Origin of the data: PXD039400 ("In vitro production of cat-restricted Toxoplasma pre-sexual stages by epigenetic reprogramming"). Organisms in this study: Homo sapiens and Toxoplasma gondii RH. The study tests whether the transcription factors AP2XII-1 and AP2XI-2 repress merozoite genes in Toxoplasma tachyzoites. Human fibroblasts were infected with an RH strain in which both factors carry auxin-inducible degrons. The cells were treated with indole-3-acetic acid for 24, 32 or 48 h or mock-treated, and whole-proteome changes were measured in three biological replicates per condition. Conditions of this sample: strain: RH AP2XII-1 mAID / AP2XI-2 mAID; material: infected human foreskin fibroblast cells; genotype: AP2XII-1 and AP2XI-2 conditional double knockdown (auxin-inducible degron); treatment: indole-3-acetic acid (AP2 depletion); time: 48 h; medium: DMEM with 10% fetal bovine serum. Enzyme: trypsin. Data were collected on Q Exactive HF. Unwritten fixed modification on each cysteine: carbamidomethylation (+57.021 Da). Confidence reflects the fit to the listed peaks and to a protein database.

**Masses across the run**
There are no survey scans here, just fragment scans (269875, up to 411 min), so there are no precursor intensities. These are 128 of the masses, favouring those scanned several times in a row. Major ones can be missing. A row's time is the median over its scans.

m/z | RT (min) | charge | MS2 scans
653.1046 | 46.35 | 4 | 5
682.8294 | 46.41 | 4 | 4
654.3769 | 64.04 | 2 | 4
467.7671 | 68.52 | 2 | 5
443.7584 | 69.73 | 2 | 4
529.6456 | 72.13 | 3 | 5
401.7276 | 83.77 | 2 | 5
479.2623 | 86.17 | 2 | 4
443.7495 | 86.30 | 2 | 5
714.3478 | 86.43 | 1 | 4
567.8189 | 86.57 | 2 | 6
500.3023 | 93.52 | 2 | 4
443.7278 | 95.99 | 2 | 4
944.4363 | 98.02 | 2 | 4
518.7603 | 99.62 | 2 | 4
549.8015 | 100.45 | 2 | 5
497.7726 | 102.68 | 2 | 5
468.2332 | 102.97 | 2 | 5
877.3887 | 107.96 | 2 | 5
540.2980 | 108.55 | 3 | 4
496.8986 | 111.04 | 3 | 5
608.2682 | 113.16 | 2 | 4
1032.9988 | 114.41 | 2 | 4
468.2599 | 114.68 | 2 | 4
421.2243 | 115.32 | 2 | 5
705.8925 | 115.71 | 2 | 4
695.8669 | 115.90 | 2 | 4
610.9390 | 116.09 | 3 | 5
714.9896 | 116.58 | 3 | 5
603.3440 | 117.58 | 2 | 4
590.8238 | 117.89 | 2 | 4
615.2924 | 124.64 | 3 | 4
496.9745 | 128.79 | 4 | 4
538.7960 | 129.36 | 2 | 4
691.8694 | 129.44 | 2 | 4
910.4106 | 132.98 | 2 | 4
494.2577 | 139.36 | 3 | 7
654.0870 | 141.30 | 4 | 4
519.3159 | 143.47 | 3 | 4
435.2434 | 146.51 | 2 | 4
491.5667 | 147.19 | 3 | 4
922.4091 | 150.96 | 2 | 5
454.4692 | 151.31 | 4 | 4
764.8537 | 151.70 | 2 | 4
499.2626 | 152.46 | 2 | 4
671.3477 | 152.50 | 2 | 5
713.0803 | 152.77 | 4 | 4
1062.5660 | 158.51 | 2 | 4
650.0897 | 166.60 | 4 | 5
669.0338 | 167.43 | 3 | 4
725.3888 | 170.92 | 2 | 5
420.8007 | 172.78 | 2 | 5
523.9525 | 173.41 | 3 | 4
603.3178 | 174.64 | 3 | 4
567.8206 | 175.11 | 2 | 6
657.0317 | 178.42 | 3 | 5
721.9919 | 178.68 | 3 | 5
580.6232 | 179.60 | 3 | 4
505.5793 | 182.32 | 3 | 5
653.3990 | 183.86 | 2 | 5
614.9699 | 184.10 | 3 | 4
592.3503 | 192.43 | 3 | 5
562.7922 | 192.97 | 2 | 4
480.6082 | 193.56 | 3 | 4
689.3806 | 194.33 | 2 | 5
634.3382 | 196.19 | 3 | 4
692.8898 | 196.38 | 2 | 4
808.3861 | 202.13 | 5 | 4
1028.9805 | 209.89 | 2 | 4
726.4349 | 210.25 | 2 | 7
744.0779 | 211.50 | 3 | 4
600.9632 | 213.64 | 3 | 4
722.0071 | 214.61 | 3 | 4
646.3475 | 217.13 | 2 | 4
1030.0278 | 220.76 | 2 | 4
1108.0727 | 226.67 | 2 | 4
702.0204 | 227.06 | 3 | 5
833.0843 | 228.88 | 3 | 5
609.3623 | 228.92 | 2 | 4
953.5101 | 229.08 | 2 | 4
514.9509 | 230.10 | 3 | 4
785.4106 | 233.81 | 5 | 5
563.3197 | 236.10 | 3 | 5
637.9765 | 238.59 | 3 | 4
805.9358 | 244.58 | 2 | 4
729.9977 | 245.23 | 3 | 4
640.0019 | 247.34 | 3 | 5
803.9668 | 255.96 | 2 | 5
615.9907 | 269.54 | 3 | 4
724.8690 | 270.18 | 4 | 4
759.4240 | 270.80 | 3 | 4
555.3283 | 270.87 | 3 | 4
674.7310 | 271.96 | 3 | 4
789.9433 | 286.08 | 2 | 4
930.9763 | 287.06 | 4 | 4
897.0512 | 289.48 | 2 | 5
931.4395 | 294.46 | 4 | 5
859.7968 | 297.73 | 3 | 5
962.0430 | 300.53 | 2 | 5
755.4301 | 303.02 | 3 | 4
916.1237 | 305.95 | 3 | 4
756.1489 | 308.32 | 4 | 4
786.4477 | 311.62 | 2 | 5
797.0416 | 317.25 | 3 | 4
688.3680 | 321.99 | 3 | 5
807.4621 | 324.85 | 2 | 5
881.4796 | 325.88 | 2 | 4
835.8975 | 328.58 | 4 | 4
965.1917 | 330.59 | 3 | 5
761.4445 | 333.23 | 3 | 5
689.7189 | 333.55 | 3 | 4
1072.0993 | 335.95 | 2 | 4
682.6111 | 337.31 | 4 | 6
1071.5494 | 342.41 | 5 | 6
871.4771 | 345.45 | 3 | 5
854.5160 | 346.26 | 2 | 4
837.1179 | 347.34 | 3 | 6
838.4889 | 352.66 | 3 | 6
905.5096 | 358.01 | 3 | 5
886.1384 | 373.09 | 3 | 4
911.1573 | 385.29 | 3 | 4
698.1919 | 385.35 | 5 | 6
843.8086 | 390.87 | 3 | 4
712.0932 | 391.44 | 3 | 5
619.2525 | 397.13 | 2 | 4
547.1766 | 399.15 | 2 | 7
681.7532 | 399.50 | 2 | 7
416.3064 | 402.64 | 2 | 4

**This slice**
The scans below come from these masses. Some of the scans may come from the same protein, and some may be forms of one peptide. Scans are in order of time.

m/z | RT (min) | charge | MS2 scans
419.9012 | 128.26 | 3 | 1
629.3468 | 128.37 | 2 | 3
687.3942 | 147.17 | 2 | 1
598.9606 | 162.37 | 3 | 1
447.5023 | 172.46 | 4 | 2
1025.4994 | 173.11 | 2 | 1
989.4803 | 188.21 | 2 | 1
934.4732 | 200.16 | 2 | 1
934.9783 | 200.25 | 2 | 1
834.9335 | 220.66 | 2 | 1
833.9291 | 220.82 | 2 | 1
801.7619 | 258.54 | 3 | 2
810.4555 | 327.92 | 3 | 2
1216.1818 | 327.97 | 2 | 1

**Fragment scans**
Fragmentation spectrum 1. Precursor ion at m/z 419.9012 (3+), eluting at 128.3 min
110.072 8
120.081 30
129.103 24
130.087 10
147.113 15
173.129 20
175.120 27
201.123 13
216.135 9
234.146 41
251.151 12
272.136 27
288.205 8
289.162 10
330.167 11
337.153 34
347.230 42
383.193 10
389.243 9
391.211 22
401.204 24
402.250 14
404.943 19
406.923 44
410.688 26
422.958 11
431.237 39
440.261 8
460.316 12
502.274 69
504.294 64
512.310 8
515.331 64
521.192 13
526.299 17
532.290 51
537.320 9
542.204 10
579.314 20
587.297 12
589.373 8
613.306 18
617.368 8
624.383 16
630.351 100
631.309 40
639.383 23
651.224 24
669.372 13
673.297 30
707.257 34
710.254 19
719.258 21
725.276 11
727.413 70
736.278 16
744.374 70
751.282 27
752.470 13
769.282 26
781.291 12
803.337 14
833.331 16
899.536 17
Fragment matches:
175.120: y1 +R
431.237: y4 +GQA
502.274: y5 +A
201.123: b2 +SI
330.167: b3 +E
401.204: b4 +A
613.306: y6-H2O
383.193: b4-H2O
173.129: a2
Assignment: SIEALLEAGQAR, probability 99%

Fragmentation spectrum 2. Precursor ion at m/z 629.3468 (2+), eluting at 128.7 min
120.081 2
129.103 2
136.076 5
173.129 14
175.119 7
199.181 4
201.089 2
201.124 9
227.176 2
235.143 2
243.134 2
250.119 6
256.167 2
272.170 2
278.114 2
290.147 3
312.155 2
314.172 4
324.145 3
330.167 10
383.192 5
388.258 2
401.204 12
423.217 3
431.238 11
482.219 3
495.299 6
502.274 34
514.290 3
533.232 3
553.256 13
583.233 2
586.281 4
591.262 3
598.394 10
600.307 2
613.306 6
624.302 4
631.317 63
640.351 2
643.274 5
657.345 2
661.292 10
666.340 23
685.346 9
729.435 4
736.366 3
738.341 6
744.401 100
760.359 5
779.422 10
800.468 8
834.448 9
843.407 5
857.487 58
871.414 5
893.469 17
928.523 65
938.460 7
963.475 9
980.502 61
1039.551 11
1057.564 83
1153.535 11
The same neutral mass as scan 1, at another charge and at about the same time. The peaks in common include scan 1's b2, b3, b4, y1, y4 and y5.
Fragment matches:
175.119: y1 +R
431.238: y4 +GQA
502.274: y5 +A
631.317: y6 +E
744.401: y7 +L
857.487: y8 +L
928.523: y9 +A
1057.564: y10 +E
201.124: b2 +SI
330.167: b3 +E
401.204: b4 +A
514.290: b5 +L
613.306: y6-H2O
1039.551: y10-H2O
312.155: b3-H2O
383.192: b4-H2O
173.129: a2
199.181: internal LL-CO
201.089: internal EA
227.176: internal LL
243.134: internal IE
314.172: internal IEA
Assignment: SIEALLEAGQAR, probability 99%
Looks chimeric with: YVWHVWEQVQQDDR (3+, m/z 629.97): y2 290.147, y4 533.232, b4 586.281, y5 661.292, b5 685.346, y6 760.359

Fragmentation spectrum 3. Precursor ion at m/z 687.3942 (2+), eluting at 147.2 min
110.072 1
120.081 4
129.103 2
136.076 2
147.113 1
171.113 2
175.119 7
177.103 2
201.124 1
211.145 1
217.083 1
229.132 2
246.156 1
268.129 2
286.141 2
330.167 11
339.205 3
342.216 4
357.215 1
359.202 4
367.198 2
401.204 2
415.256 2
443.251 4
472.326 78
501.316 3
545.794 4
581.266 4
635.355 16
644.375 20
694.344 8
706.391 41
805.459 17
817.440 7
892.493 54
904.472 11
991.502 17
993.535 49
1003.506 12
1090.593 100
Fragment matches:
175.119: y1 +R
359.202: y3 +PS
635.355: y5 +YL
706.391: y6 +A
805.459: y7 +V
892.493: y8 +S
993.535: y9 +T
1090.593: y10 +P
545.794: y10 2+
171.113: b2 +LG
211.145: internal LP
268.129: internal PTS-H2O
286.141: internal PTS
136.076: Imm-Y
Assignment: LGLPTSVAYLPSR, probability 99%

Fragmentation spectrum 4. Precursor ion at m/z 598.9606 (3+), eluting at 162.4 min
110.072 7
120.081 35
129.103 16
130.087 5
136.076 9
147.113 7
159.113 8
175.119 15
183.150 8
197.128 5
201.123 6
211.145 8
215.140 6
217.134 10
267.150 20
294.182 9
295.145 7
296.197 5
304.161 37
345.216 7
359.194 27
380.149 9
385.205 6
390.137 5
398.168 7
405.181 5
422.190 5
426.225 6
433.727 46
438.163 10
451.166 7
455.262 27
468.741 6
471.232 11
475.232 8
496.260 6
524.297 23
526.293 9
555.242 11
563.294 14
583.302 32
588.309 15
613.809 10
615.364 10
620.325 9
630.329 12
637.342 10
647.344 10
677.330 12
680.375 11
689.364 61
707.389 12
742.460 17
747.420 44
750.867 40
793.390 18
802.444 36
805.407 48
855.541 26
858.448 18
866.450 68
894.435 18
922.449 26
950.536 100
Fragment matches:
175.119: y1 +R
304.161: y2 +E
385.205: y6 2+
866.450: y7 +P
433.727: y7 2+
677.330: y11 2+
750.867: y12 2+ +F
295.145: b2 +FF
267.150: a2
294.182: internal VPP
563.294: internal PPPRD
120.081: Imm-F
Assignment: FFFQEMVPPPRDER, probability 90%

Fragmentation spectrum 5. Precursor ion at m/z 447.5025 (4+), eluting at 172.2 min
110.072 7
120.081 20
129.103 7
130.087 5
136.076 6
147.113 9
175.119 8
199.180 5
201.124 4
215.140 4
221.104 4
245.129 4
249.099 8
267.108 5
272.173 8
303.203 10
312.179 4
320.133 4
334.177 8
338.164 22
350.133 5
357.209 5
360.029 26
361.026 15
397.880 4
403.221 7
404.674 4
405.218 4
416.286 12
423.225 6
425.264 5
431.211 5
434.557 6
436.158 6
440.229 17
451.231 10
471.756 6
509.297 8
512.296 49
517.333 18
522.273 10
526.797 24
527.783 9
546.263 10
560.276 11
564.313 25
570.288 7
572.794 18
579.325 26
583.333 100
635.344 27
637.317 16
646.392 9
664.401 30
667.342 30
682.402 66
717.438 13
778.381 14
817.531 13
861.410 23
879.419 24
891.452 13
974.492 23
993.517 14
Fragment matches:
175.119: y1 +R
312.179: y2 +H
425.264: y3 +L
512.296: y4 +S
583.333: y5 +A
682.402: y6 +V
201.124: b2 +IS
891.452: b8
974.492: b9-H2O
110.072: Imm-H
Assignment: ISLHPEVDTLVASLHR, probability 99%

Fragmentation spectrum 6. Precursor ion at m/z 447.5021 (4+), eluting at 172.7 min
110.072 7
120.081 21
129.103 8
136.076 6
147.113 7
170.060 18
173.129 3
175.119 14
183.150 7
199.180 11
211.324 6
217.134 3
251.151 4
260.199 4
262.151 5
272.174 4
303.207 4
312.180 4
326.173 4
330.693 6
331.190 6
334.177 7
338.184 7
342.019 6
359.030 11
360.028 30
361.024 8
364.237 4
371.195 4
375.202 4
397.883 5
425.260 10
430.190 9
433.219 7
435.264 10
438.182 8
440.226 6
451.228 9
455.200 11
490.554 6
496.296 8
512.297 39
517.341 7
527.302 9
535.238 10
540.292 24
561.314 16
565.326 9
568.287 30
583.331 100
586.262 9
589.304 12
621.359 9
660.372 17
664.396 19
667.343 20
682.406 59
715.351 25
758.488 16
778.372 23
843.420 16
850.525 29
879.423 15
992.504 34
Same precursor as scan 5. Shared peaks include that scan's y1, y2, y3, y4, y5 and y6.
Fragment matches:
175.119: y1 +R
312.180: y2 +H
425.260: y3 +L
512.297: y4 +S
583.331: y5 +A
682.406: y6 +V
992.504: b9
565.326: y5-H2O
664.396: y6-H2O
217.134: b4-H2O 2+
173.129: a2
326.173: internal PEV
338.184: internal SLH
110.072: Imm-H
Assignment: ISLHPEVDTLVASLHR, probability 90%

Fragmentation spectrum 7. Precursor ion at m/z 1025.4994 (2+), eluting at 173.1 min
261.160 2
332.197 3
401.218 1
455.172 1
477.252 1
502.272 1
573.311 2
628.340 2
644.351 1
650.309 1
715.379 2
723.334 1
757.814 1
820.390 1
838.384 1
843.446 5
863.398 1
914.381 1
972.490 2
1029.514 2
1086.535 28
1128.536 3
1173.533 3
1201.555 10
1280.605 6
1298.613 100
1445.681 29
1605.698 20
Fragment matches:
502.272: y6
573.311: y7 +A
644.351: y8 +A
715.379: y9 +A
843.446: y10 +Q
972.490: y11 +E
1029.514: y12 +G
1086.535: y13 +G
1201.555: y14 +D
1298.613: y15 +P
1445.681: y16 +F
723.334: y16 2+
1605.698: y17 +C
261.160: b2 +FL
332.197: b3 +A
1280.605: y15-H2O
Assignment: FLALCFPDGGEQAAAAGAGAR, probability 99%

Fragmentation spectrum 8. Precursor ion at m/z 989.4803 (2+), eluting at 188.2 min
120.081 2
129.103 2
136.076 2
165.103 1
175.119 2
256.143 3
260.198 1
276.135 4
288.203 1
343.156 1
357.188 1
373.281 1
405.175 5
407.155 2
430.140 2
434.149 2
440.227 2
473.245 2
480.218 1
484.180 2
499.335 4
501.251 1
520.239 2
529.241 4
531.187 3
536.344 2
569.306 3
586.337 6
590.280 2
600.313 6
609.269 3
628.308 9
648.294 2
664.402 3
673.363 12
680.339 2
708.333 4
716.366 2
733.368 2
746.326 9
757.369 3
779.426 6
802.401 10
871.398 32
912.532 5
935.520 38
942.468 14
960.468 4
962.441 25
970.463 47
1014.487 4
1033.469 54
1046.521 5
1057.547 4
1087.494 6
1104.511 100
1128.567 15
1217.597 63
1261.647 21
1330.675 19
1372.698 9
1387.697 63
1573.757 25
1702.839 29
Fragment matches:
175.119: y1 +R
288.203: y2 +L
586.337: y5 +PSN
673.363: y6 +S
802.401: y7 +E
962.441: y8 +C
1033.469: y9 +A
1104.511: y10 +A
1217.597: y11 +L
1330.675: y12 +L
1387.697: y13 +G
1573.757: y14 +W
1702.839: y15 +E
276.135: b2 +FQ
405.175: b3 +E
569.306: y5-NH3
1087.494: y10-NH3
120.081: Imm-F
Assignment: FQEWGLLAACESPSNLR, probability 99%

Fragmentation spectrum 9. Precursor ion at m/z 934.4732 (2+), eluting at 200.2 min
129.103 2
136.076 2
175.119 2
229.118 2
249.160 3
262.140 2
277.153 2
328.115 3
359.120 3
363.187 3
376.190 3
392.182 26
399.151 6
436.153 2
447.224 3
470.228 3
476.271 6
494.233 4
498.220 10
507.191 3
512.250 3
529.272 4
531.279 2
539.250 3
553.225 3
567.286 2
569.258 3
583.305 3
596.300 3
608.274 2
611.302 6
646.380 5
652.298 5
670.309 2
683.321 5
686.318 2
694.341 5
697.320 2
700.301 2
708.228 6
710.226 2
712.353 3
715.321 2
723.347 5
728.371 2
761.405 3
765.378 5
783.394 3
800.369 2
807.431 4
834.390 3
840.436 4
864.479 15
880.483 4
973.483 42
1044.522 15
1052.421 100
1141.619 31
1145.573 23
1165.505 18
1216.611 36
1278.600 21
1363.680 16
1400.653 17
Fragment matches:
262.140: y2 +KD
363.187: y3 +T
476.271: y4 +L
646.380: y6 +AV
761.405: y7 +D
973.483: y9 +PD
1044.522: y10 +A
1145.573: y11 +T
1216.611: y12 +A
1363.680: y13 +F
277.153: b2 +IY
392.182: b3 +D
249.160: a2
328.115: internal PDD
376.190: internal DLF
399.151: internal APDD
447.224: internal DLFA
498.220: internal PDDAV
539.250: internal YDLF
611.302: internal PDDAVL
136.076: Imm-Y
Assignment: IYDLFATAPDDAVLTKD, probability 99%

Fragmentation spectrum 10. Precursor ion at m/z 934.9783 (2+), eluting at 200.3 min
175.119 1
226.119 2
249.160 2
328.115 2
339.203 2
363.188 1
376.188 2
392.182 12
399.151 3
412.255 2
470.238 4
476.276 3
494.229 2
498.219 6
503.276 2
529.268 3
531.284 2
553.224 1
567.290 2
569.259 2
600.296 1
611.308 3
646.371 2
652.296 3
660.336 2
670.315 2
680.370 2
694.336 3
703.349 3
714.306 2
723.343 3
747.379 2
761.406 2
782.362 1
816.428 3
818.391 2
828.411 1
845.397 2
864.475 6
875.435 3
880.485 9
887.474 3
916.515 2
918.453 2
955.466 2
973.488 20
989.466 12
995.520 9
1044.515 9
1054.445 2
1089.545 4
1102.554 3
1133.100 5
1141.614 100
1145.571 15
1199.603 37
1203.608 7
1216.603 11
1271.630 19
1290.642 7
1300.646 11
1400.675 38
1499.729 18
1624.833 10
Fragment matches:
363.188: y3 +TKD
476.276: y4 +L
646.371: y6 +AV
761.406: y7 +D
973.488: y9 +PD
1044.515: y10 +A
1145.571: y11 +T
1216.603: y12 +A
392.182: b3 +IYD
955.466: y9-H2O
600.296: y12-NH3 2+
1089.545: b10-H2O
249.160: a2
328.115: internal PDD
376.188: internal DLF
399.151: internal APDD
498.219: internal PDDAV
611.308: internal PDDAVL
Assignment: IYDLFATAPDDAVLTKD isolated at M+1, probability 99%

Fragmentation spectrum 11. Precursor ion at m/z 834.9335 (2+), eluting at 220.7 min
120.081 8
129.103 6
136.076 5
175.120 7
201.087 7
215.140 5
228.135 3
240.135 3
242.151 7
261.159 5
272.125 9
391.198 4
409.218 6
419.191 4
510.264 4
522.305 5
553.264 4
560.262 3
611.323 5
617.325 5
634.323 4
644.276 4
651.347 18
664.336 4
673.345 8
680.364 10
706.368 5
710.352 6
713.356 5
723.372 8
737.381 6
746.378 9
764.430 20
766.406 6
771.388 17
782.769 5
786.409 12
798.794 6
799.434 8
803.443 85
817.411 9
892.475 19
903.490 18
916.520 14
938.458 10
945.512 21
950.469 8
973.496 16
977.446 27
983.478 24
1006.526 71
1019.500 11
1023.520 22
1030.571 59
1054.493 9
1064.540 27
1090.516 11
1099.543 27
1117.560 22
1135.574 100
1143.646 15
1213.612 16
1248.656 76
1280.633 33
Fragment matches:
175.120: y1 +R
409.218: y3 +FS
522.305: y4 +L
651.347: y5 +E
764.430: y6 +I
892.475: y7 +Q
1006.526: y8 +N
1135.574: y9 +E
1248.656: y10 +L
201.087: b2 +AE
272.125: b3 +A
419.191: b4 +F
634.323: y5-NH3
1117.560: y9-H2O
391.198: a4
120.081: Imm-F
Assignment: AEAFLENQIELFSR isolated at M+2, probability 99%

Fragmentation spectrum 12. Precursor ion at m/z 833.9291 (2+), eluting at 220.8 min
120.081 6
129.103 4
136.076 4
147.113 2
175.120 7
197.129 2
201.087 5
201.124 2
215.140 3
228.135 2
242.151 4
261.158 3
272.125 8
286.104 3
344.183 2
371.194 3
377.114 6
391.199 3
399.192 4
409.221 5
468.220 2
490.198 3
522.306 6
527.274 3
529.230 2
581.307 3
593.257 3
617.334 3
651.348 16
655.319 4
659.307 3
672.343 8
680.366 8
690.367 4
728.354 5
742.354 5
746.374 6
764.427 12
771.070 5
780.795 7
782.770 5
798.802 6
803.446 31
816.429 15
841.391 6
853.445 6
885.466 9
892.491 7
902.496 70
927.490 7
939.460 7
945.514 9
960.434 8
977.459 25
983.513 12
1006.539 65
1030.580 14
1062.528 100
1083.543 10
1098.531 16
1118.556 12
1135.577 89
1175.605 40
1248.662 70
Fragment matches:
175.120: y1 +R
409.221: y3 +FS
522.306: y4 +L
651.348: y5 +E
764.427: y6 +I
892.491: y7 +Q
1006.539: y8 +N
1135.577: y9 +E
1248.662: y10 +L
201.087: b2 +AE
272.125: b3 +A
1118.556: y9-NH3
371.194: internal QIE
120.081: Imm-F
Assignment: AEAFLENQIELFSR, probability 99%

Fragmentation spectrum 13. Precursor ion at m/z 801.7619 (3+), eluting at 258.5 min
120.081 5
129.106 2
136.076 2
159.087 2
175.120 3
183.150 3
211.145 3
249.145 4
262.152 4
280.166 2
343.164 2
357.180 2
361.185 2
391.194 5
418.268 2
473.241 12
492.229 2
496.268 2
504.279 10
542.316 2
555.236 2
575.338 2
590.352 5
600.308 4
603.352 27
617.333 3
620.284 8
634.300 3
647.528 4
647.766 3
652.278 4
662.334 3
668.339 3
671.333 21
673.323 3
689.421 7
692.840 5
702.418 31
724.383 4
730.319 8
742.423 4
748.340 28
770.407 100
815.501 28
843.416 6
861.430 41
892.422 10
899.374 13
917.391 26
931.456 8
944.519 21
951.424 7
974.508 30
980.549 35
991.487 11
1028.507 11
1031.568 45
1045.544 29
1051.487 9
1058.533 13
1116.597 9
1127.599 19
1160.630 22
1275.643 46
Fragment matches:
175.120: y1 +R
262.152: y2 +S
391.194: y3 +E
504.279: y4 +L
603.352: y5 +V
702.418: y6 +V
815.501: y7 +L
1031.568: y9 +SE
1160.630: y10 +E
1275.643: y11 +D
600.308: b6
671.333: b7 +A
770.407: b8 +V
980.549: b10 +PL
1127.599: b11 +F
183.150: internal PL-CO
211.145: internal PL
357.180: internal VDAA
473.241: internal PLFD
120.081: Imm-F
Assignment: KGEVDAAVPLFDESELVVLESR isolated at M+1, probability 99%

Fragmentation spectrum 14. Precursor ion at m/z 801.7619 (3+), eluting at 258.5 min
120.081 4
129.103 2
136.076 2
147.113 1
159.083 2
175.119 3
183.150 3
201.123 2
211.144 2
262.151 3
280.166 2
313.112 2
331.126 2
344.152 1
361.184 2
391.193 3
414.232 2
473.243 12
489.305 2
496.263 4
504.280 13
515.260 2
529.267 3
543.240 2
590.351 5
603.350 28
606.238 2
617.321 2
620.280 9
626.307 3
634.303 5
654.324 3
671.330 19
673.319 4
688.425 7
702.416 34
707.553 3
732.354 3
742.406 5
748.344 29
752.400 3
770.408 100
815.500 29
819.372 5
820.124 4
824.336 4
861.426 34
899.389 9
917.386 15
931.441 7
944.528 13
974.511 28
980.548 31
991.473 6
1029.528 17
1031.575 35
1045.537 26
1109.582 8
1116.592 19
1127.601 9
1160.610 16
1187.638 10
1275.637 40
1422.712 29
Fragment matches:
175.119: y1 +R
262.151: y2 +S
391.193: y3 +E
504.280: y4 +L
603.350: y5 +V
702.416: y6 +V
815.500: y7 +L
944.528: y8 +E
1031.575: y9 +S
1160.610: y10 +E
1275.637: y11 +D
1422.712: y12 +F
414.232: b4
529.267: b5 +D
671.330: b7 +AA
770.408: b8 +V
980.548: b10 +PL
1127.601: b11 +F
752.400: b8-H2O
1109.582: b11-H2O
742.406: a8
183.150: internal PL-CO
211.144: internal PL
473.243: internal PLFD
120.081: Imm-F
Assignment: KGEVDAAVPLFDESELVVLESR isolated at M+1, probability 99%

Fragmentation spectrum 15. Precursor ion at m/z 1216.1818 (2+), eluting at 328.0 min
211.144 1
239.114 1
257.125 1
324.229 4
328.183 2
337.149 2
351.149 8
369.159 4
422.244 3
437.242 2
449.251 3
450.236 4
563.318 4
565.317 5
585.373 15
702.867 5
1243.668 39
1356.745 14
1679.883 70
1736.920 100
Fragment matches:
585.373: y5
1243.668: y11
1356.745: y12 +I
1679.883: y15 +PPE
1736.920: y16 +G
257.125: b2 +QQ
239.114: b2-H2O
337.149: b3-NH3
449.251: b4-H2O
450.236: b4-NH3
563.318: b5-NH3
211.144: internal PL
324.229: internal PLL
437.242: internal PPEI
Assignment: QQPLLLGPPEIPEFLGDTPLVR isolated at M+2, probability 90%

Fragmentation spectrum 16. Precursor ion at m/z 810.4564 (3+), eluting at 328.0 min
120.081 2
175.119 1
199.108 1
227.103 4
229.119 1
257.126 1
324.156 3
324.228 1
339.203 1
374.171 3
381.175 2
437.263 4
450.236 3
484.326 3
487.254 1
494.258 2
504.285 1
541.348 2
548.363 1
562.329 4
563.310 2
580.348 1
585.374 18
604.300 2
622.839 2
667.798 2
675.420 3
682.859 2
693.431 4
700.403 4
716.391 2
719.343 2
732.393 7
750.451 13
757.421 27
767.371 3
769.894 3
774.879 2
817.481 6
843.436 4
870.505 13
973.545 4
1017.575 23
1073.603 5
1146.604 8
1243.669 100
Fragment matches:
175.119: y1 +R
484.326: y4 +PLV
585.374: y5 +T
700.403: y6 +D
757.421: y7 +G
870.505: y8 +L
1017.575: y9 +F
1243.669: y11 +PE
257.126: b2 +QQ
580.348: b5 +PLL
693.431: b6 +L
750.451: b7 +G
1073.603: b10 +PPE
973.545: y18-NH3 2+
450.236: b4-NH3
675.420: b6-H2O
199.108: internal TP
227.103: internal PE
324.156: internal PPE
324.228: internal PLL
339.203: internal QPL
374.171: internal PEF
381.175: internal GPPE
487.254: internal IPEF
120.081: Imm-F
Assignment: QQPLLLGPPEIPEFLGDTPLVR, probability 99%

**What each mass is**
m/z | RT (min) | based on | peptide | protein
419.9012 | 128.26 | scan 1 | SIEALLEAGQAR | RRBP1
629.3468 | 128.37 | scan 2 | SIEALLEAGQAR | RRBP1
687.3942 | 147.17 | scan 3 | LGLPTSVAYLPSR | SET domain-containing protein (V4ZBW9)
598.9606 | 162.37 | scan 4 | FFFQEMVPPPRDER | SET domain-containing protein (V4ZBW9)
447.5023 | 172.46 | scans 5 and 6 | ISLHPEVDTLVASLHR | SET domain-containing protein (V4ZBW9)
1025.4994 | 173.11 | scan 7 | FLALCFPDGGEQAAAAGAGAR | SET domain-containing protein (V4ZBW9)
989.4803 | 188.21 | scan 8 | FQEWGLLAACESPSNLR | SET domain-containing protein (V4ZBW9)
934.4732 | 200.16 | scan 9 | IYDLFATAPDDAVLTKD | SET domain-containing protein (V4ZBW9)
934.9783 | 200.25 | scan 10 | IYDLFATAPDDAVLTKD isolated at M+1 | SET domain-containing protein (V4ZBW9)
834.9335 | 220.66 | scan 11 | AEAFLENQIELFSR isolated at M+2 | SET domain-containing protein (V4ZBW9)
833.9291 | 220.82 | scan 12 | AEAFLENQIELFSR | SET domain-containing protein (V4ZBW9)
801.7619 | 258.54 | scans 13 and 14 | KGEVDAAVPLFDESELVVLESR isolated at M+1 | SET domain-containing protein (V4ZBW9)
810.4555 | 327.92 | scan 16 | QQPLLLGPPEIPEFLGDTPLVR | SET domain-containing protein (V4ZBW9)
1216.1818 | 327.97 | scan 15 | QQPLLLGPPEIPEFLGDTPLVR isolated at M+2 | SET domain-containing protein (V4ZBW9)

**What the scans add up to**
- Scans 3, 4, 5, 6, 7, 8, 9, 10, 11, 12, 13, 14, 15 and 16: 9 peptides of SET domain-containing protein (TGVEG_227390, V4ZBW9, Toxoplasma gondii). These scans cover residues 91-103, 212-228, 245-266, 455-490, 520-540, 861-876 and 1036-1066 of its 1066 residues.